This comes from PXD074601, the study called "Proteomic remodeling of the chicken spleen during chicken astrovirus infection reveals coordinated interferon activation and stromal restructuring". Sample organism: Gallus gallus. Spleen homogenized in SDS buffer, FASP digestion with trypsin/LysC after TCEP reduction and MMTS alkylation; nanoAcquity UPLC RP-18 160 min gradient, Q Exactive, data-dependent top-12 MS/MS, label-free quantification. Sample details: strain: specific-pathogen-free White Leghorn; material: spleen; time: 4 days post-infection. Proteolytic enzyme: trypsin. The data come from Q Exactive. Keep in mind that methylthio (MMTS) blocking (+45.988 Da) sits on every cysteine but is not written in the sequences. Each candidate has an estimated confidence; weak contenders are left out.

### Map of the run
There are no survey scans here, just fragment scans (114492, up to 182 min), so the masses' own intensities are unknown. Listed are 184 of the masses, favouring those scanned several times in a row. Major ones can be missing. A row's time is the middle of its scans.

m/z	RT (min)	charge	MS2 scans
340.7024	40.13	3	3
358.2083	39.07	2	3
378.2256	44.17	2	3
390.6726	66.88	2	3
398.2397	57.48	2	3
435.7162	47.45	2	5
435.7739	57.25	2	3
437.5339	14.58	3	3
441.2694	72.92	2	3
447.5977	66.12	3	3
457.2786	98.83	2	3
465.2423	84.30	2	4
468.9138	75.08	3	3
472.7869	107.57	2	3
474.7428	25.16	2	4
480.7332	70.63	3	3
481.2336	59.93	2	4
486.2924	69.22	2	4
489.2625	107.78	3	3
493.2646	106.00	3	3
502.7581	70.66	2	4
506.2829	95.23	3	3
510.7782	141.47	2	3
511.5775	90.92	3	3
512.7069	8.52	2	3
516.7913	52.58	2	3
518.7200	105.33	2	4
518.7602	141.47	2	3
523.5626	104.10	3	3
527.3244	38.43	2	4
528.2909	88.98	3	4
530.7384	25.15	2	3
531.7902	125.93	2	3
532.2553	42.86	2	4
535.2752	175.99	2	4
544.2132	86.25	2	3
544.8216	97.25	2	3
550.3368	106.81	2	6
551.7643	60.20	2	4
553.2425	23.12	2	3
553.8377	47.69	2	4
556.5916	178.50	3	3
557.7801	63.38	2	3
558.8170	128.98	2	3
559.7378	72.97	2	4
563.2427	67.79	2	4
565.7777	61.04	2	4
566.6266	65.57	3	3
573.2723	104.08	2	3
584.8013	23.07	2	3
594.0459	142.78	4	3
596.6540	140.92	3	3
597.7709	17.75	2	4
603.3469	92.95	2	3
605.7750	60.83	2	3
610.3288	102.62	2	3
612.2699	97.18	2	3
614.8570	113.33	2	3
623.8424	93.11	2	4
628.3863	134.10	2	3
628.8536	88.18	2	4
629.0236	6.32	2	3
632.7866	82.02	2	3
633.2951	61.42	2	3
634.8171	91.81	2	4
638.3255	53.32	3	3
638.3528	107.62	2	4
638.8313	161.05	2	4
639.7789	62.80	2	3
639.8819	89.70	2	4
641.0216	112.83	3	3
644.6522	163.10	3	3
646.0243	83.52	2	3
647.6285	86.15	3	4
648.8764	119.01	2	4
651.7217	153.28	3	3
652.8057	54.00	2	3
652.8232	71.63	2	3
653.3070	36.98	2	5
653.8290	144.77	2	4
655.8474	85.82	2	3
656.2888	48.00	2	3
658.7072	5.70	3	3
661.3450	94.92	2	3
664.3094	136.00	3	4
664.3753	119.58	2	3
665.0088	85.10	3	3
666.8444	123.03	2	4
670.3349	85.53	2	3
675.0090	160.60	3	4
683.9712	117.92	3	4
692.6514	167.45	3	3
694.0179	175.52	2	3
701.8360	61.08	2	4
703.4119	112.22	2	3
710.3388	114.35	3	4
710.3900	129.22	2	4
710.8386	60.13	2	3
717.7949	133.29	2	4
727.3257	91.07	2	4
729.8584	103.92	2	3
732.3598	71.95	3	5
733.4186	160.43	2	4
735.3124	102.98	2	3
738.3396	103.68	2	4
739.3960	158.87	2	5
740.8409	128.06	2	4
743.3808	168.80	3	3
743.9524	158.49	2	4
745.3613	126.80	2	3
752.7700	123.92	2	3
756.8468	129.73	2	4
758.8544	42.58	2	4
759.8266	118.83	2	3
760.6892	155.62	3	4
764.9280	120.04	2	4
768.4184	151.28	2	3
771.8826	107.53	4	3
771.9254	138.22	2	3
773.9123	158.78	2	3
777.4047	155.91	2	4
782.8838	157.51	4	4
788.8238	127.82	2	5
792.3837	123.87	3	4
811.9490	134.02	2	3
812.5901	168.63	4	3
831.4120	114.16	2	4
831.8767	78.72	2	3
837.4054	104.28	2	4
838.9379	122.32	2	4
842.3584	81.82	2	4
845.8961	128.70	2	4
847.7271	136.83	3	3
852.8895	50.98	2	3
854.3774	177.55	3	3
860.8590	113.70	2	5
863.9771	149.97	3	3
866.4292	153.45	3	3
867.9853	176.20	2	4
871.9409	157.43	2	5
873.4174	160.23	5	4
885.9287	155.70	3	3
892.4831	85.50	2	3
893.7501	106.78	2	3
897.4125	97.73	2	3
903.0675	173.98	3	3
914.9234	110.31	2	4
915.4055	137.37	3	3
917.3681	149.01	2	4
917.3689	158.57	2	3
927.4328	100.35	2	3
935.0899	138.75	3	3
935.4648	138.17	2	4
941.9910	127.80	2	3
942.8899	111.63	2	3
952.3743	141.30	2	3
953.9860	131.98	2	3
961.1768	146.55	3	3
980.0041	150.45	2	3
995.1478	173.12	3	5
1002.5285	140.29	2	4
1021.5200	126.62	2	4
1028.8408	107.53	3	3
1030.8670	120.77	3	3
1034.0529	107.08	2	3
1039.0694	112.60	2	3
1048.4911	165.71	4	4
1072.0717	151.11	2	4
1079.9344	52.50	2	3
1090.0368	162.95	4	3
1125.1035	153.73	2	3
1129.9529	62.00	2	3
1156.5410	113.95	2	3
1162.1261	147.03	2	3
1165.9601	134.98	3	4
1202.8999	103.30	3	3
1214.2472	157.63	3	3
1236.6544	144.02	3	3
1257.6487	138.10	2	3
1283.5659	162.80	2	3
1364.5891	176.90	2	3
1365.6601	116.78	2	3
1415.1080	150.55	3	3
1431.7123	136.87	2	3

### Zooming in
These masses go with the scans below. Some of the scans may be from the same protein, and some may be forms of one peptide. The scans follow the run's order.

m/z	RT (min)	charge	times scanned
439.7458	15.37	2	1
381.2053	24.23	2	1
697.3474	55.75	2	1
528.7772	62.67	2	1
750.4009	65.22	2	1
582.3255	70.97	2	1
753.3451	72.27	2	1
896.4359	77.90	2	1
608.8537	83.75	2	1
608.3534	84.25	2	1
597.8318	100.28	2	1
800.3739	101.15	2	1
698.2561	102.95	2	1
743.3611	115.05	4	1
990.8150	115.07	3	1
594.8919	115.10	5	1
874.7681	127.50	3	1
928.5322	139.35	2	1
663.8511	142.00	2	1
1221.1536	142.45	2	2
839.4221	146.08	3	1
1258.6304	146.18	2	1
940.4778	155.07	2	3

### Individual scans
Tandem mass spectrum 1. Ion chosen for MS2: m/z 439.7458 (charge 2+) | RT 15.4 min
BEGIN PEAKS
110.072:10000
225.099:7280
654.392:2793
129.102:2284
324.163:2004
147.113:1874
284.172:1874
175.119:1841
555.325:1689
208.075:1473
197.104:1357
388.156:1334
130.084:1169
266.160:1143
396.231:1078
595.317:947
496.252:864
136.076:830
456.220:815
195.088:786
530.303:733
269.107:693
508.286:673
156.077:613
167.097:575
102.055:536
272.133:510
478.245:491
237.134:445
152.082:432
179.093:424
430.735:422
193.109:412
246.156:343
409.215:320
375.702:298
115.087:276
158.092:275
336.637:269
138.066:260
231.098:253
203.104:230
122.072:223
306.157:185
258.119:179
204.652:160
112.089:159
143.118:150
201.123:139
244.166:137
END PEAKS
Peptide: SHVTAVHK
Confidence: confident, 99%
What each peak is: y1 147.113, y2 284.172, y5 555.325, y6 654.392, y7²⁺ 396.231, b2 225.099, b5 496.252, b6 595.317, y1-H2O 129.102, y1-NH3 130.084, y2-H2O 266.160, b3-H2O 306.157, b5-H2O 478.245, a2 197.104, internal VT 201.123, internal HV 237.134, imm H 110.072

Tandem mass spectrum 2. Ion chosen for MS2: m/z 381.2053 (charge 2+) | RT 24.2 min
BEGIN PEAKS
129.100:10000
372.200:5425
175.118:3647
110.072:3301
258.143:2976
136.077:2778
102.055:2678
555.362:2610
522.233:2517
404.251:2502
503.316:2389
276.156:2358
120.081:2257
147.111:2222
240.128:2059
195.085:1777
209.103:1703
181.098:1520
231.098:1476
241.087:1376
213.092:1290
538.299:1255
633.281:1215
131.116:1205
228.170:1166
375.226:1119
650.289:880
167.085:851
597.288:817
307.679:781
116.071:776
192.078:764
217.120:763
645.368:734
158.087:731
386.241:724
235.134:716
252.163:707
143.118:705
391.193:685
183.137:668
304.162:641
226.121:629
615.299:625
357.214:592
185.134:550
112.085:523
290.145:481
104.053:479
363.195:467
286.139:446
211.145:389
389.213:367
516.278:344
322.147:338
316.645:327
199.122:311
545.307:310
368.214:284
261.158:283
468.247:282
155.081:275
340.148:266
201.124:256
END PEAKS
Peptide: SLGDLEK
Confidence: unlikely, 35%
Close rivals: TVGEVEK, unlikely, 25%
The fragments do not clearly separate these candidates.
What each peak is, taking the likeliest candidate: y1 147.111, y2 276.156, b2 201.124, b3 258.143, b6 615.299, b5-H2O 468.247, b6-H2O 597.288, p-H2O²⁺ 372.200, imm E 102.055

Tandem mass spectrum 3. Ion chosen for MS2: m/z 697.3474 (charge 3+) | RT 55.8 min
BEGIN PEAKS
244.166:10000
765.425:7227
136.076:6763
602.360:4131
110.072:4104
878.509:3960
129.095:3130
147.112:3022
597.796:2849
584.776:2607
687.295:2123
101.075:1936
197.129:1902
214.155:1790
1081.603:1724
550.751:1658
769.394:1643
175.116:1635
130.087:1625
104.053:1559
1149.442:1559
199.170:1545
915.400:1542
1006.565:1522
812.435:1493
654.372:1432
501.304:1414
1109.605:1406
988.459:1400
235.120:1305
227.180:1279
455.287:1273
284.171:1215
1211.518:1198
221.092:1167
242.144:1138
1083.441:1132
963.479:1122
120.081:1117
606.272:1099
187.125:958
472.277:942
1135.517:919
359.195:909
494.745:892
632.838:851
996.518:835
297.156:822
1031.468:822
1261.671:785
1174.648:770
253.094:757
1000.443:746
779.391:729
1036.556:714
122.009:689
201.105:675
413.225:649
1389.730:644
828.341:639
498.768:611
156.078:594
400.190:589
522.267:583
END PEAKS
Peptide: YGMNPHQSPAQLYTTRPK at M+1
Confidence: confident, 99%
What each peak is: y1 147.112, y2 244.166, y5 602.360, y6 765.425, y7 878.509, y8 1006.565, y10 1174.648, y11 1261.671, y12 1389.730, y14²⁺ 812.435, y17²⁺ 963.479, b2 221.092, b7 828.341, b11 1211.518, b11²⁺ 606.272, y1-NH3 130.087, internal PH 235.120, internal PAQ 297.156, internal YTTR 522.267, imm M 104.053, imm H 110.072, imm Y 136.076

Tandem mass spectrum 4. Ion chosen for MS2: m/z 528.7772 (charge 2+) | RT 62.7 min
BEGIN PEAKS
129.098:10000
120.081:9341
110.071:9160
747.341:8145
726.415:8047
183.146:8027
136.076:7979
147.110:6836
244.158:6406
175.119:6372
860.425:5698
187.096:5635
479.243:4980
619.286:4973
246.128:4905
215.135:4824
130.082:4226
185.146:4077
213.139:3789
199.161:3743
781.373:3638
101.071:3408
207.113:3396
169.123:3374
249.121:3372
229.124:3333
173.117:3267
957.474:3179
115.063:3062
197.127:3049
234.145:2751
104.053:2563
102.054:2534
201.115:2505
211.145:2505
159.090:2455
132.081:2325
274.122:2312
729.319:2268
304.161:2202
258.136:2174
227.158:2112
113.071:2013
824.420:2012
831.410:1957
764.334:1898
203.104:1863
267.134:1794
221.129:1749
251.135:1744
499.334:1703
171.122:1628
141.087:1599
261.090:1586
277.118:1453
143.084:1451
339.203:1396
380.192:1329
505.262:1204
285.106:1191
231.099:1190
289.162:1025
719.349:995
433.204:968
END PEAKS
Peptide: VPIQWEER
Confidence: confident, 99%
What each peak is: y1 175.119, y2 304.161, y3 433.204, y4 619.286, y5 747.341, y6 860.425, y7 957.474, y7²⁺ 479.243, b2 197.127, imm Q 101.071, imm E 102.054, imm W 159.090

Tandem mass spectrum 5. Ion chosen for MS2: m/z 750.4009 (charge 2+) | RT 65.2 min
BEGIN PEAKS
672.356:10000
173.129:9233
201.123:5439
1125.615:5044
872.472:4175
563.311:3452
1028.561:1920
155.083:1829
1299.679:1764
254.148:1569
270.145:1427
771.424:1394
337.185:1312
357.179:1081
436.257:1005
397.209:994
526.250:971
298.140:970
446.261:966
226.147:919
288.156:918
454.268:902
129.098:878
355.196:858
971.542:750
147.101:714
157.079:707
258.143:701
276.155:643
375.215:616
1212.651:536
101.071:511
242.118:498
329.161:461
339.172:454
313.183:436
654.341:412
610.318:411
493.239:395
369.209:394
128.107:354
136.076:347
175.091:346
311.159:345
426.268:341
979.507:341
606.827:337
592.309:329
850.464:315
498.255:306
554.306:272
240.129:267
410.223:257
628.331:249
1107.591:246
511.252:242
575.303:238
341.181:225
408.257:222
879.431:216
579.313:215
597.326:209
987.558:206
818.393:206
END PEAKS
Peptide: TVSSPGVTVPEAVEK
Confidence: confident, 99%
What each peak is: y2 276.155, y4 446.261, y5 575.303, y6 672.356, y7 771.424, y8 872.472, y9 971.542, y10 1028.561, y11 1125.615, y11²⁺ 563.311, y12 1212.651, y12²⁺ 606.827, y13 1299.679, b2 201.123, b3 288.156, b7 628.331, y2-H2O 258.143, y6-H2O 654.341, y11-H2O²⁺ 554.306, b3-H2O 270.145, b4-H2O 357.179, b6-H2O 511.252, b7-H2O 610.318, a2 173.129, internal PGV 254.148, internal PEA 298.140, internal SPGV 341.181, internal PGVT 355.196, internal VPEA 397.209, internal PGVTV 454.268, internal PEAVE 526.250

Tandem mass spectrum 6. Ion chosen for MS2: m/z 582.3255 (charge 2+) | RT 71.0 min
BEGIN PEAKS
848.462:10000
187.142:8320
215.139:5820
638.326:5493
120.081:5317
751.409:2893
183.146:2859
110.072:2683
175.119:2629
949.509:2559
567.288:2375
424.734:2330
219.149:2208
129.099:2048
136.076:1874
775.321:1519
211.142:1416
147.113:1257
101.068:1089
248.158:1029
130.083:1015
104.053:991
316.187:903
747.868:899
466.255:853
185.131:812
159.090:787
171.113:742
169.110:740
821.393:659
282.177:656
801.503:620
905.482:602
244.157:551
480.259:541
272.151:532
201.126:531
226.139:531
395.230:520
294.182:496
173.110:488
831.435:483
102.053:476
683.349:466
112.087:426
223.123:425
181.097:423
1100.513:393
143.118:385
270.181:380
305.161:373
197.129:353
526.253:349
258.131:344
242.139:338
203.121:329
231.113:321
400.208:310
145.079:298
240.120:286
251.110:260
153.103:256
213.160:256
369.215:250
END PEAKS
Peptide: TLTPLASAYAR
Confidence: confident, 99%
What each peak is: y1 175.119, y4 480.259, y5 567.288, y6 638.326, y7 751.409, y8 848.462, y8²⁺ 424.734, y9 949.509, b2 215.139, b3 316.187, y8-NH3 831.435, y9-H2O²⁺ 466.255, b2-H2O 197.129, b4-H2O 395.230, a2 187.142, internal PL 211.142, internal PLAS 369.215, imm R-NH3 112.087, imm Y 136.076

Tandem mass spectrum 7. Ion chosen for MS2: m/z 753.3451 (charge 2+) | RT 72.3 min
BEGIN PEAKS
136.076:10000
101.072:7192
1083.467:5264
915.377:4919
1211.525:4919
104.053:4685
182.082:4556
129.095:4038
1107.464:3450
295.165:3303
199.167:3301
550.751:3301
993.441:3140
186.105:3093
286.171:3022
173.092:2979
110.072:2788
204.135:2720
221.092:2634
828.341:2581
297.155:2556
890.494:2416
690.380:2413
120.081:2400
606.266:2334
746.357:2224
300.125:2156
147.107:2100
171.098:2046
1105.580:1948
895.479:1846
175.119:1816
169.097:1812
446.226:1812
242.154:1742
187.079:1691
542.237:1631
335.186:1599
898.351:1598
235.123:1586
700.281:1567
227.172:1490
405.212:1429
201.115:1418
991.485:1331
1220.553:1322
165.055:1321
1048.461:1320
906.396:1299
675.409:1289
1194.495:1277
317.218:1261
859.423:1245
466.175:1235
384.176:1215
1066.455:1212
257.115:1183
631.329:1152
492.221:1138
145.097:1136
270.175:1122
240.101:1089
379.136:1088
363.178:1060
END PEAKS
Peptide: YGMNPHQSPAQLY
Confidence: confident, 99%
What each peak is: y1 182.082, y2 295.165, b2 221.092, b4 466.175, b6 700.281, b7 828.341, b8 915.377, b10 1083.467, b10²⁺ 542.237, b11 1211.525, b11²⁺ 606.266, y3-H2O 405.212, b8-NH3 898.351, b11-NH3 1194.495, internal PAQ 297.155, internal PHQ 363.178, imm Q 101.072, imm M 104.053, imm H 110.072, imm Y 136.076

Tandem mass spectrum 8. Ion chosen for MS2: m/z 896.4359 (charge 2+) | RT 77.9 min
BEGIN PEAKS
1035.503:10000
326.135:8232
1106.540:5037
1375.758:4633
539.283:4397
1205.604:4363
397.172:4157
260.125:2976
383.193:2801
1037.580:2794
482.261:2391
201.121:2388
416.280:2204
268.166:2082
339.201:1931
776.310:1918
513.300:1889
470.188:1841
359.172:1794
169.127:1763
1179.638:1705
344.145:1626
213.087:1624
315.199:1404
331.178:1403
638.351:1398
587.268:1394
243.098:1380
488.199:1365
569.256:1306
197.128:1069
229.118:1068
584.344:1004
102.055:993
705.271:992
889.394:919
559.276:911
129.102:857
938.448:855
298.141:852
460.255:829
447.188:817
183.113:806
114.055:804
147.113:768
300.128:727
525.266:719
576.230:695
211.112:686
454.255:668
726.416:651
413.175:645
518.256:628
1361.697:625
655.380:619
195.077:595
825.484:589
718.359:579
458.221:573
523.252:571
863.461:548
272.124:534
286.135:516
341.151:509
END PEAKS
Peptide: EVSDGVVAPGYEEEALK
Confidence: confident, 99%
What each peak is: y1 147.113, y6 718.359, y8 938.448, y9 1035.503, y9²⁺ 518.256, y10 1106.540, y11 1205.604, y13 1361.697, b2 229.118, b5 488.199, b6 587.268, y1-H2O 129.102, b3-H2O 298.141, b5-H2O 470.188, b6-H2O 569.256, a1 102.055, a2 201.121, a6 559.276, internal VAP 268.166, internal DGV 272.124, internal PGYE 447.188, internal PGYEE 576.230, internal PGYEEE 705.271

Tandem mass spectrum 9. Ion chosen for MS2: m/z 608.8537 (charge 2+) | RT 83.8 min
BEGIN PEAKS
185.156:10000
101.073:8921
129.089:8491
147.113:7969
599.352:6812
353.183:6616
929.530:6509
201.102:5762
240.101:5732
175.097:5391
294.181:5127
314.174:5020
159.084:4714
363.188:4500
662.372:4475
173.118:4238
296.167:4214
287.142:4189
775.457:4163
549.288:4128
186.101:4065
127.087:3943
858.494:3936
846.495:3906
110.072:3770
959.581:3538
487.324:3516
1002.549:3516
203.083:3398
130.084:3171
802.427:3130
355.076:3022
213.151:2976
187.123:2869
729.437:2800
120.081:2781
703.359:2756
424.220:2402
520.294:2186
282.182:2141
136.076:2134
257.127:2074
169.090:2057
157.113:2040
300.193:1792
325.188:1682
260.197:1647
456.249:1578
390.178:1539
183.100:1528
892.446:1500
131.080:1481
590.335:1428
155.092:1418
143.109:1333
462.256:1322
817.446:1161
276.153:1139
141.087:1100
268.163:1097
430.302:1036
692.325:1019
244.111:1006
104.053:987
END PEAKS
Peptide: QQLALLSVSEK at M+1
Confidence: confident, 99%
What each peak is: y1 147.113, y2 276.153, y3 363.188, y4 462.256, y5 549.288, y6 662.372, y7 775.457, y8 846.495, y9 959.581, b2 257.127, b2-NH3 240.101, b3-NH3 353.183, b4-NH3 424.220, a1 101.073, p-H2O²⁺ 599.352, internal LSV-H2O 282.182, internal LSV 300.193

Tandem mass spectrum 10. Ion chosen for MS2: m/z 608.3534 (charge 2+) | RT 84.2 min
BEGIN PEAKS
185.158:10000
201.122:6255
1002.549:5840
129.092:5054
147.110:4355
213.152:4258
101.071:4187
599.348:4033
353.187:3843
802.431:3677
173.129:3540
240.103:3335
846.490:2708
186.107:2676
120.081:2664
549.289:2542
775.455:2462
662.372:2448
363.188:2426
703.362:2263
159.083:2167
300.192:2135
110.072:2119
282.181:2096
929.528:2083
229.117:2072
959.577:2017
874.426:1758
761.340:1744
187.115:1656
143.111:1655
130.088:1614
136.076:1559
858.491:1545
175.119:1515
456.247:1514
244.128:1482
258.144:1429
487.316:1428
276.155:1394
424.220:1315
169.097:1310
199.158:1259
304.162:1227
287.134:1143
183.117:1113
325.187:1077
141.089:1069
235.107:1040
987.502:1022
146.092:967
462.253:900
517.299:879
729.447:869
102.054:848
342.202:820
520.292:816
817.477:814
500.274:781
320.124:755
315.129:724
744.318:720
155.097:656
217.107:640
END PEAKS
Peptide: QQLALLSVSEK
Confidence: confident, 99%
What each peak is: y2 276.155, y3 363.188, y4 462.253, y5 549.289, y6 662.372, y7 775.455, y8 846.490, y9 959.577, y1-NH3 130.088, y2-H2O 258.144, b3-NH3 353.187, b4-NH3 424.220, a1 101.071, p-H2O²⁺ 599.348, internal LSV-H2O 282.181, internal LSV 300.192, imm E 102.054

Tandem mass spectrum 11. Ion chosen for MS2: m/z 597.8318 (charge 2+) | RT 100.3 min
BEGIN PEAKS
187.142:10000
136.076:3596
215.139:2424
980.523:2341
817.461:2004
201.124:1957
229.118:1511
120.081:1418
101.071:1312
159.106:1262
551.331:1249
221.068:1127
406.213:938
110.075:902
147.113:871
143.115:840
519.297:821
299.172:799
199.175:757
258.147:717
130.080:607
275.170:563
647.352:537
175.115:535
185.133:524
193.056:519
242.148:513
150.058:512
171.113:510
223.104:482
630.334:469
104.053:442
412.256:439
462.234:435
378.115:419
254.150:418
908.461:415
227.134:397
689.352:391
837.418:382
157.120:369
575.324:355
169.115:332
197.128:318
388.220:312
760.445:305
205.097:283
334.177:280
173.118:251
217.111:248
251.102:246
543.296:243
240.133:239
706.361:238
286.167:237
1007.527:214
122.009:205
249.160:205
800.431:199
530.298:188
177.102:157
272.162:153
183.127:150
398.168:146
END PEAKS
Peptide: TLYGLQLMQK
Confidence: confident, 99%
What each peak is: y1 147.113, y2 275.170, y3 406.213, y4 519.297, y5 647.352, y6 760.445, y7 817.461, y8 980.523, b2 215.139, y2-NH3 258.147, y5-NH3 630.334, y7-NH3 800.431, b2-H2O 197.128, b5-H2O 530.298, a2 187.142, internal GL 171.113, internal LQ 242.148, internal GLQ 299.172, internal LYG 334.177, internal GLQL 412.256, internal YGLQ 462.234, imm Q 101.071, imm M 104.053, imm Y 136.076

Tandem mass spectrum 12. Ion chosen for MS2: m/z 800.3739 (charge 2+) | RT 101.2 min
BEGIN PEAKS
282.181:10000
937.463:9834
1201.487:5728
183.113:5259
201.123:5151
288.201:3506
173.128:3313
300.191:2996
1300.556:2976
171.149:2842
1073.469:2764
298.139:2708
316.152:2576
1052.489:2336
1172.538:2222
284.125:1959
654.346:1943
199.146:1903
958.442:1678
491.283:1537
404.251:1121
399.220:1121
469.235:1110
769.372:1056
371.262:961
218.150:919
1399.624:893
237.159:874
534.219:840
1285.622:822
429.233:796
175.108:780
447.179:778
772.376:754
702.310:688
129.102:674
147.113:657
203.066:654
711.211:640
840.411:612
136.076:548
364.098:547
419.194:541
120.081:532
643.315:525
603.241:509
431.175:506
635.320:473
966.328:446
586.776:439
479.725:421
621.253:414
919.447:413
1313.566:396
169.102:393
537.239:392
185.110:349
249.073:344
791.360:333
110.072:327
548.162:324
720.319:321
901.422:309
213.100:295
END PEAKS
Peptide: VTVVCDPADYSSVAK
Confidence: confident, 99%
What each peak is: y1 147.113, y2 218.150, y4 404.251, y5 491.283, y6 654.346, y7 769.372, y8 840.411, y9 937.463, y9²⁺ 469.235, y10 1052.489, y11 1201.487, y12 1300.556, y13 1399.624, b2 201.123, b3 300.191, y1-H2O 129.102, y9-H2O 919.447, b2-H2O 183.113, b3-H2O 282.181, a2 173.128, internal VV-CO 171.149, internal VV 199.146, internal VC 249.073, internal DPA 284.125, internal VCD 364.098, internal PADYS 534.219, internal PADYSS 621.253, imm Y 136.076

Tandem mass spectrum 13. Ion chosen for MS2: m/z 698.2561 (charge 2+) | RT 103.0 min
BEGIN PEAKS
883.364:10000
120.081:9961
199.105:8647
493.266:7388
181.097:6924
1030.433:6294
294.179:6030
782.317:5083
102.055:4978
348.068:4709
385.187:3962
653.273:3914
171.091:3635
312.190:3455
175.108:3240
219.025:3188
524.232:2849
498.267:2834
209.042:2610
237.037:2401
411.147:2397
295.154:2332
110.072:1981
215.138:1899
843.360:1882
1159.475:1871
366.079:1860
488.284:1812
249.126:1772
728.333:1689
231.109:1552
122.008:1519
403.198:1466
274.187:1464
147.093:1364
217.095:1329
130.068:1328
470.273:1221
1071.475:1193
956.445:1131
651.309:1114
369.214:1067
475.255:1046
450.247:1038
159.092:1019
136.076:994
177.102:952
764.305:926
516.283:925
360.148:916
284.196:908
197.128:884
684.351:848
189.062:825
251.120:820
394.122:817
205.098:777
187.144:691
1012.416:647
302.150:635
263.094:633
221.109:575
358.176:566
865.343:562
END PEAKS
Peptide: CSEFTEEICSR
Confidence: confident, 99%
What each peak is: y3 411.147, y4 524.232, y5 653.273, y6 782.317, y7 883.364, y8 1030.433, y9 1159.475, b2 237.037, b3 366.079, y3-NH3 394.122, y6-H2O 764.305, y8-H2O 1012.416, b2-H2O 219.025, b3-H2O 348.068, a1 122.008, a2 209.042, imm E 102.055, imm F 120.081

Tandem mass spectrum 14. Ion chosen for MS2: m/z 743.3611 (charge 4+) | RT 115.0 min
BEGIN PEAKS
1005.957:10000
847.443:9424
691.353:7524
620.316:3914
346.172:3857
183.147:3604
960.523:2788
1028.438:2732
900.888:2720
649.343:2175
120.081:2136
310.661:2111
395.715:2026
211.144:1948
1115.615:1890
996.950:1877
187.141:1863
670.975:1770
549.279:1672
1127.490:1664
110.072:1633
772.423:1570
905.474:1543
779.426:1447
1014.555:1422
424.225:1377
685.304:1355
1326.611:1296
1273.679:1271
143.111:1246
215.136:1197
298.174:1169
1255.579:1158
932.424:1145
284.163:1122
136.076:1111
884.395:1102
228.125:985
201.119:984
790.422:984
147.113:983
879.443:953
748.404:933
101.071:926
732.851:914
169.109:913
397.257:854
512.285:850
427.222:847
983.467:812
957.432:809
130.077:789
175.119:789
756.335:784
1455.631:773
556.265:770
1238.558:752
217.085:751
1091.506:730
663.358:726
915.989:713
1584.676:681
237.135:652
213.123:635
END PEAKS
Peptide: HVSPAGAAVGIPLSEEEAQVCMVHDLHK
Confidence: confident, 99%
What each peak is: y1 147.113, y3 397.257, y4 512.285, y5 649.343, y6 748.404, y7 879.443, y10 1255.579, y11 1326.611, y15²⁺ 900.888, y16²⁺ 957.432, y17²⁺ 1005.957, y17³⁺ 670.975, b2 237.135, b6 549.279, b7 620.316, b7²⁺ 310.661, b8 691.353, b9 790.422, b9²⁺ 395.715, b10 847.443, b10²⁺ 424.225, b11 960.523, y10-NH3 1238.558, y17-H2O²⁺ 996.950, a8 663.358, internal IP 211.144, internal VSP 284.163, internal PLS 298.174, internal PLSE 427.222, internal PLSEE 556.265, internal PLSEEE 685.304, imm Q 101.071, imm H 110.072

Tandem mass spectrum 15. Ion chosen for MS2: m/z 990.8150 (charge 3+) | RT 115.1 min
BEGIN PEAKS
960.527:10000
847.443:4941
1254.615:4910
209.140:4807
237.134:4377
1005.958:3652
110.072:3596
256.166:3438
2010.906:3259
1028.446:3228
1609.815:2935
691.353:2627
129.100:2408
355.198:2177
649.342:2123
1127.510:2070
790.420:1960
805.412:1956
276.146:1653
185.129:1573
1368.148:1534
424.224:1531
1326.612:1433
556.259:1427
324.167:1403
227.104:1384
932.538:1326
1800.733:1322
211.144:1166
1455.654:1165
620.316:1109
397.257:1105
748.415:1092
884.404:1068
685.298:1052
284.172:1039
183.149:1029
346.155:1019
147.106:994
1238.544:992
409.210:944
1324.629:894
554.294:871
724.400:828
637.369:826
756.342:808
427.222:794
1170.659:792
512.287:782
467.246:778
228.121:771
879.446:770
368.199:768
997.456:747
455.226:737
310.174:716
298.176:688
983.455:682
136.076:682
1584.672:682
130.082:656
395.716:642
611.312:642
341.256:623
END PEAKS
Same neutral mass as scan 14, at another charge and at about the same time. Recurring here: that scan's b11, y3, y4, y5, y6, y7, y11 and y17²⁺.
Peptide: HVSPAGAAVGIPLSEEEAQVCMVHDLHK
Confidence: confident, 99%
What each peak is: y2 284.172, y3 397.257, y4 512.287, y5 649.342, y6 748.415, y7 879.446, y8 1028.446, y9 1127.510, y11 1326.612, y12 1455.654, y17 2010.906, y17²⁺ 1005.958, b2 237.134, b3 324.167, b7 620.316, b8 691.353, b9 790.420, b9²⁺ 395.716, b10 847.443, b10²⁺ 424.224, b11 960.527, b13 1170.659, y10-NH3 1238.544, a2 209.140, internal IP-CO 183.149, internal IP 211.144, internal PLS 298.176, internal VSPA 355.198, internal PLSE 427.222, internal PLSEE 556.259, imm H 110.072

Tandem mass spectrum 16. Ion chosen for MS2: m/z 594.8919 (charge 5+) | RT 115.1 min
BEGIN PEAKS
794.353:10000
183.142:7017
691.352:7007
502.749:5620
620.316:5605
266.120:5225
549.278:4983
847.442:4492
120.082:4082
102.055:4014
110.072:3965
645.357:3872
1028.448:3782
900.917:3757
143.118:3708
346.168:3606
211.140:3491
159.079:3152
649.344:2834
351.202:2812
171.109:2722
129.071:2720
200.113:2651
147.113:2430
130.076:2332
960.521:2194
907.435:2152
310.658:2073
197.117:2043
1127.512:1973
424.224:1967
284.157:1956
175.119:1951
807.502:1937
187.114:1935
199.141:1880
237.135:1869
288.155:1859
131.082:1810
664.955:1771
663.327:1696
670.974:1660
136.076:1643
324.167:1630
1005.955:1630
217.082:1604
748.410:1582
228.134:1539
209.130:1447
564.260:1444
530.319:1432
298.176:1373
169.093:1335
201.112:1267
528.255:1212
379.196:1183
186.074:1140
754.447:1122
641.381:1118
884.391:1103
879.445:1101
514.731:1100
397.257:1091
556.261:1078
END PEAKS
Same neutral mass as scan 15, in a different charge state and at about the same time. Shared peaks include that scan's b11, y3, y5, y6, y7, y8, y9 and y17²⁺.
Peptide: HVSPAGAAVGIPLSEEEAQVCMVHDLHK
Confidence: confident, 99%
What each peak is: y1 147.113, y3 397.257, y5 649.344, y6 748.410, y7 879.445, y8 1028.448, y8²⁺ 514.731, y9 1127.512, y9²⁺ 564.260, y17²⁺ 1005.955, y17³⁺ 670.974, b2 237.135, b3 324.167, b6 549.278, b7 620.316, b7²⁺ 310.658, b8 691.352, b10 847.442, b10²⁺ 424.224, b11 960.521, internal AVG 228.134, internal PLS 298.176, internal PLSEE 556.261, imm E 102.055, imm H 110.072

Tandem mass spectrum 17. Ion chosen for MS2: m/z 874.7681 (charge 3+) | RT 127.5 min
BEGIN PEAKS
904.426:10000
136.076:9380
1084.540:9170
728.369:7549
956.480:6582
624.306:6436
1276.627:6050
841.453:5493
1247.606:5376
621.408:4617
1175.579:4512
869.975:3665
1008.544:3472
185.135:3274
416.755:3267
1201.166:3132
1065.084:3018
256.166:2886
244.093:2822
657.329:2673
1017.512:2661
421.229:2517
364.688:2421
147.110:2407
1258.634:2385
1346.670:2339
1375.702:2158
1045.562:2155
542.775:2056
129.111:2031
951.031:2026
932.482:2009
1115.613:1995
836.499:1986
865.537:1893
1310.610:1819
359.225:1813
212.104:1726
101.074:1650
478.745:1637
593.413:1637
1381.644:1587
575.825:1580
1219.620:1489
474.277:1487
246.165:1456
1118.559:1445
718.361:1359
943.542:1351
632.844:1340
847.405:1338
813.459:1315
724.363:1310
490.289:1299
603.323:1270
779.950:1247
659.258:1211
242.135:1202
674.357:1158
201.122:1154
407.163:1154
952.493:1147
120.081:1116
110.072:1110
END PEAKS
Peptide: RAEVSNAIDQYVTGTIGEDEDLVK
Confidence: confident, 99%
What each peak is: y1 147.110, y6 718.361, y7 847.405, y8 904.426, y9 1017.512, y10 1118.559, y11 1175.579, y12 1276.627, y13 1375.702, b6 657.329, b7 728.369, b7²⁺ 364.688, b8 841.453, b8²⁺ 421.229, b9 956.480, b9²⁺ 478.745, b10 1084.540, b10²⁺ 542.775, b11 1247.606, b11²⁺ 624.306, b12 1346.670, b13²⁺ 724.363, a8 813.459, internal VT 201.122, internal DQ 244.093, imm Y 136.076

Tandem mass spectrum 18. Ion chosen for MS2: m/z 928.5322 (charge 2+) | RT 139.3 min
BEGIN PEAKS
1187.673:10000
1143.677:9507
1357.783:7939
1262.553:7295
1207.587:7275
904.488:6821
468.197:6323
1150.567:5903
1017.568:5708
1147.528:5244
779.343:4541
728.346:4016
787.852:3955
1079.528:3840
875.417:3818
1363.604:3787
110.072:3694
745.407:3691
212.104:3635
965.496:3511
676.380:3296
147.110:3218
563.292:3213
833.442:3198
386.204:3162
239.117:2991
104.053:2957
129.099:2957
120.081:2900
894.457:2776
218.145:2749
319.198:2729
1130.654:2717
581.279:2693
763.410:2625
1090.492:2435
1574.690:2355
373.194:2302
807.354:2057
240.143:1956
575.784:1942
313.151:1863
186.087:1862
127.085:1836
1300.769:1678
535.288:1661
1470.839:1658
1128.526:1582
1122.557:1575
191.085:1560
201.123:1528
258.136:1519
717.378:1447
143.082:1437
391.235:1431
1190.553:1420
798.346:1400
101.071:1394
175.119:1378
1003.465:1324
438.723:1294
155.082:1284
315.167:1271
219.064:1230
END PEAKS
Peptide: SLNALGLGLIASGGTATALR
Confidence: confident, 99%
What each peak is: y1 175.119, y9 833.442, y10 904.488, y11 1017.568, y12 1130.654, y13 1187.673, y14 1300.769, y15 1357.783, b2 201.123, b3 315.167, b4 386.204

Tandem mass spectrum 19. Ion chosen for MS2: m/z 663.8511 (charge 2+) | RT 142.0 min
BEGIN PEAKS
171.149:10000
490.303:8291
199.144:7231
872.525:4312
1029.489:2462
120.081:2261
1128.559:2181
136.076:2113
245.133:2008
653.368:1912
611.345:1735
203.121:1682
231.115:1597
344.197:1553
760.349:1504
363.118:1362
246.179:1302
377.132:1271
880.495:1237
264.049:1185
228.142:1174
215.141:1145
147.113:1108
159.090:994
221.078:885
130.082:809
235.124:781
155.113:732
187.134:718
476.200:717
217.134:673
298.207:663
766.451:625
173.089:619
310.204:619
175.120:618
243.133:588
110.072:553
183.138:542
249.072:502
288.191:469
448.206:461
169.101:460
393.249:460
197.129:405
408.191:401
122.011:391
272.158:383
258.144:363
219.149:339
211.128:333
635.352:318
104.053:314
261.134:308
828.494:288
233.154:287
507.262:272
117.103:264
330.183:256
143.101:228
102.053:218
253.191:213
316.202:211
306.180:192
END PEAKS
Peptide: VVVCNLYPFVK
Confidence: confident, 99%
What each peak is: y1 147.113, y2 246.179, y3 393.249, y4 490.303, y5 653.368, y6 766.451, y7 880.495, y8 1029.489, y9 1128.559, b2 199.144, a2 171.149, internal VC-CO 221.078, internal VC 249.072, internal CN 264.049, internal PFV 344.197, internal VCN 363.118, internal CNL 377.132, internal YPF 408.191, internal VCNL 476.200, internal YPFV 507.262, imm F 120.081, imm Y 136.076

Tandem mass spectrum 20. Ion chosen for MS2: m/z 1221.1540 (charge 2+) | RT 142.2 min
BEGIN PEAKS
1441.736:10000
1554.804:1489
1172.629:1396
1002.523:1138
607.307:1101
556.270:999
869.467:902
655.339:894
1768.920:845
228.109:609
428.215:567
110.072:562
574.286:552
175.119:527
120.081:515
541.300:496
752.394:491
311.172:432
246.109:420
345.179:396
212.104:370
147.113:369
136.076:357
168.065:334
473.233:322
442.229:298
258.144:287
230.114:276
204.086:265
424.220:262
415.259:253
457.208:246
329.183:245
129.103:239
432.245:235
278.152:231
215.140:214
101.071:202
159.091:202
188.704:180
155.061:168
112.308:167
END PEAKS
Peptide: SSAVQTVTLIPGDGIGPEISAAVMK
Confidence: probable, 90%
What each peak is: y1 147.113, y2 278.152, y10 1002.523, y12 1172.629, y15 1441.736, y16 1554.804, y18 1768.920, b3 246.109, b4 345.179, b5 473.233, b6 574.286, y1-H2O 129.103, b6-H2O 556.270, b7-H2O 655.339, b9-H2O 869.467, internal QT-H2O 212.104, internal TL 215.140, internal QT 230.114, internal SAV 258.144, internal VQT-H2O 311.172, internal VQT 329.183, imm Q 101.071

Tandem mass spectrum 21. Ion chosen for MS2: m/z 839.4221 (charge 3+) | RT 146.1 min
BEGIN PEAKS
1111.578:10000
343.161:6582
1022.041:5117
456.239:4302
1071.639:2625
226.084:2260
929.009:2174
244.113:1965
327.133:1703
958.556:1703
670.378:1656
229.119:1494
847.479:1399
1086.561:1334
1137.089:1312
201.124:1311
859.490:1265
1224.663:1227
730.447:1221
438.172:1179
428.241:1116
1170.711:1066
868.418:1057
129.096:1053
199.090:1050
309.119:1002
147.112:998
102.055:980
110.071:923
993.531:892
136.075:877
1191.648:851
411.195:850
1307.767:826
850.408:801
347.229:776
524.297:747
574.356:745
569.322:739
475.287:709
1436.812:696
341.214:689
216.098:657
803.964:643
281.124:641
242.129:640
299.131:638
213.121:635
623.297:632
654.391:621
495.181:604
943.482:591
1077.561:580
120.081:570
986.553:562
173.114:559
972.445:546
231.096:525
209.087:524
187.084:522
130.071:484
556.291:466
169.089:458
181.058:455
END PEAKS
Peptide: ENTEGEYSGIEHVIVEGVVQSIK
Confidence: confident, 99%
What each peak is: y1 147.112, y3 347.229, y4 475.287, y5 574.356, y7 730.447, y8 859.490, y9 958.556, y10 1071.639, y11 1170.711, y12 1307.767, y12²⁺ 654.391, y13 1436.812, y15²⁺ 803.964, y16²⁺ 847.479, y17²⁺ 929.009, y18²⁺ 993.531, y19²⁺ 1022.041, y20²⁺ 1086.561, y21²⁺ 1137.089, y20-H2O²⁺ 1077.561, b2-H2O 226.084, b3-H2O 327.133, a1 102.055, a2 216.098, internal SI 201.124, internal VE 229.119, internal TE 231.096, imm H 110.071, imm Y 136.075

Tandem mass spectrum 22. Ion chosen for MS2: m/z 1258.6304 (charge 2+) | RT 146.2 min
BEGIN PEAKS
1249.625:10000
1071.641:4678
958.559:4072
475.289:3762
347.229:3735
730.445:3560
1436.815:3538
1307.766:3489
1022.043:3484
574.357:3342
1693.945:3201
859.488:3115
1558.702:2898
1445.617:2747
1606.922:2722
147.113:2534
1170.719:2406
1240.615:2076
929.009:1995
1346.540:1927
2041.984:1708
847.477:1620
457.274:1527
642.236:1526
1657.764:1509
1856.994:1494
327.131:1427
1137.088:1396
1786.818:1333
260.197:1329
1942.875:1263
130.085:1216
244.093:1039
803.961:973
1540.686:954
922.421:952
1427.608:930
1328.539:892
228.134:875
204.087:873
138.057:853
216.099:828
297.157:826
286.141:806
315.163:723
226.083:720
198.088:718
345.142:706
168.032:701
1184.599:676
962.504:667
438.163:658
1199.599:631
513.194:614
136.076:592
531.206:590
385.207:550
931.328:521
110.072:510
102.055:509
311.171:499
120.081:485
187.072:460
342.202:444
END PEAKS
The same neutral mass as scan 21, in a different charge state and at about the same time. The peaks in common include that scan's y11, y12, y13, y15²⁺, y16²⁺, y17²⁺, y19²⁺ and y21²⁺.
Peptide: ENTEGEYSGIEHVIVEGVVQSIK
Confidence: confident, 99%
What each peak is: y1 147.113, y2 260.197, y3 347.229, y4 475.289, y5 574.357, y7 730.445, y8 859.488, y9 958.559, y10 1071.641, y11 1170.719, y12 1307.766, y13 1436.815, y15 1606.922, y15²⁺ 803.961, y16 1693.945, y16²⁺ 847.477, y17 1856.994, y17²⁺ 929.009, y19²⁺ 1022.043, y21²⁺ 1137.088, b2 244.093, b3 345.142, b5 531.206, b12 1346.540, b13 1445.617, b14 1558.702, b15 1657.764, b16 1786.818, b17²⁺ 922.421, b19 2041.984, y1-NH3 130.085, y4-H2O 457.274, b2-H2O 226.083, b3-H2O 327.131, b5-H2O 513.194, b6-H2O 642.236, b12-H2O 1328.539, b13-H2O 1427.608, b14-H2O 1540.686, a1 102.055, a2 216.099, p-H2O²⁺ 1249.625, internal EG 187.072, internal VQ 228.134, internal VEG 286.141, internal VQS-H2O 297.157, internal VQS 315.163, internal IVE 342.202, internal VEGV 385.207, imm H 110.072, imm Y 136.076

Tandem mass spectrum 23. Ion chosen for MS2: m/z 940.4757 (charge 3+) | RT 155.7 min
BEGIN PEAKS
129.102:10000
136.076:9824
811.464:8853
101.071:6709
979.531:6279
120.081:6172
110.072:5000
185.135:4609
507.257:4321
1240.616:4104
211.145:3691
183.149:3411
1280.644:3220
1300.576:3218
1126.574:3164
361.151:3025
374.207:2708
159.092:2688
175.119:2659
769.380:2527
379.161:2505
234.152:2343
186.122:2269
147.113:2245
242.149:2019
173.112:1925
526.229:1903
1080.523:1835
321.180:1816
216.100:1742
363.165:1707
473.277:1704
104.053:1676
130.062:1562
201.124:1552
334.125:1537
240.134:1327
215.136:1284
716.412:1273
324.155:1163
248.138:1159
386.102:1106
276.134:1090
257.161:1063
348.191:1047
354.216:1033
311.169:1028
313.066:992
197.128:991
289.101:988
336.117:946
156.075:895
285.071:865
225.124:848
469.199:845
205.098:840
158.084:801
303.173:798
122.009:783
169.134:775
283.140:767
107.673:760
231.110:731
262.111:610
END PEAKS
Peptide: none found
Some peaks fit a peptide that may have been co-isolated: YSQFINFPIYVWSSK (2+, m/z 939.97): y1 147.113, y3 321.180, b3 379.161, y4 507.257, b4 526.229, y8 979.531

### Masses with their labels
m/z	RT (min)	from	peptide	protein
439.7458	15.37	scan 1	SHVTAVHK	Isocitrate dehydrogenase [NAD] subunit, mitochondrial (Q5ZI29)
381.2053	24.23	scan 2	SLGDLEK (only a guess)	-
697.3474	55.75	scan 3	YGMNPHQSPAQLYTTRPK at M+1	ATIC
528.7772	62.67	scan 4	VPIQWEER	Isocitrate dehydrogenase [NAD] subunit, mitochondrial (Q5ZI29)
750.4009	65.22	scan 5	TVSSPGVTVPEAVEK	ATIC
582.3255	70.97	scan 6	TLTPLASAYAR	ATIC
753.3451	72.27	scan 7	YGMNPHQSPAQLY	ATIC
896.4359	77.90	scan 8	EVSDGVVAPGYEEEALK	ATIC
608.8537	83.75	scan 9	QQLALLSVSEK at M+1	ATIC
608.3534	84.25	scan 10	QQLALLSVSEK	ATIC
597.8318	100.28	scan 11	TLYGLQLMQK	ATIC
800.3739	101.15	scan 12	VTVVCDPADYSSVAK	ATIC
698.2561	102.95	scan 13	CSEFTEEICSR	Isocitrate dehydrogenase [NAD] subunit, mitochondrial (Q5ZI29)
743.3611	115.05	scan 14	HVSPAGAAVGIPLSEEEAQVCMVHDLHK	ATIC
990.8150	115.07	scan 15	HVSPAGAAVGIPLSEEEAQVCMVHDLHK	ATIC
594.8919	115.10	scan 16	HVSPAGAAVGIPLSEEEAQVCMVHDLHK	ATIC
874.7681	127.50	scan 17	RAEVSNAIDQYVTGTIGEDEDLVK	ATIC
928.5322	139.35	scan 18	SLNALGLGLIASGGTATALR	ATIC
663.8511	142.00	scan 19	VVVCNLYPFVK	ATIC
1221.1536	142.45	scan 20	SSAVQTVTLIPGDGIGPEISAAVMK	Isocitrate dehydrogenase [NAD] subunit, mitochondrial (Q5ZI29)
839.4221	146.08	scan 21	ENTEGEYSGIEHVIVEGVVQSIK	Isocitrate dehydrogenase [NAD] subunit, mitochondrial (Q5ZI29)
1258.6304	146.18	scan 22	ENTEGEYSGIEHVIVEGVVQSIK	Isocitrate dehydrogenase [NAD] subunit, mitochondrial (Q5ZI29)
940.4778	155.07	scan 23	unknown	-

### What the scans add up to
- Scans 1, 4, 13, 20, 21 and 22: 5 peptides of Isocitrate dehydrogenase [NAD] subunit, mitochondrial (RCJMB04_31a13, Q5ZI29). These scans cover residues 28-52, 59-66, 147-169, 193-200 and 351-361 of its 370 residues.
- Scans 3, 5, 6, 7, 8, 9, 10, 11, 12, 14, 15, 16, 17, 18 and 19: 12 peptides of Bifunctional purine biosynthesis protein ATIC (ATIC, P31335). These scans cover residues 5-15, 24-43, 99-124, 143-157, 209-226, 268-306, 337-353, 381-390 and 485-508 of its 593 residues.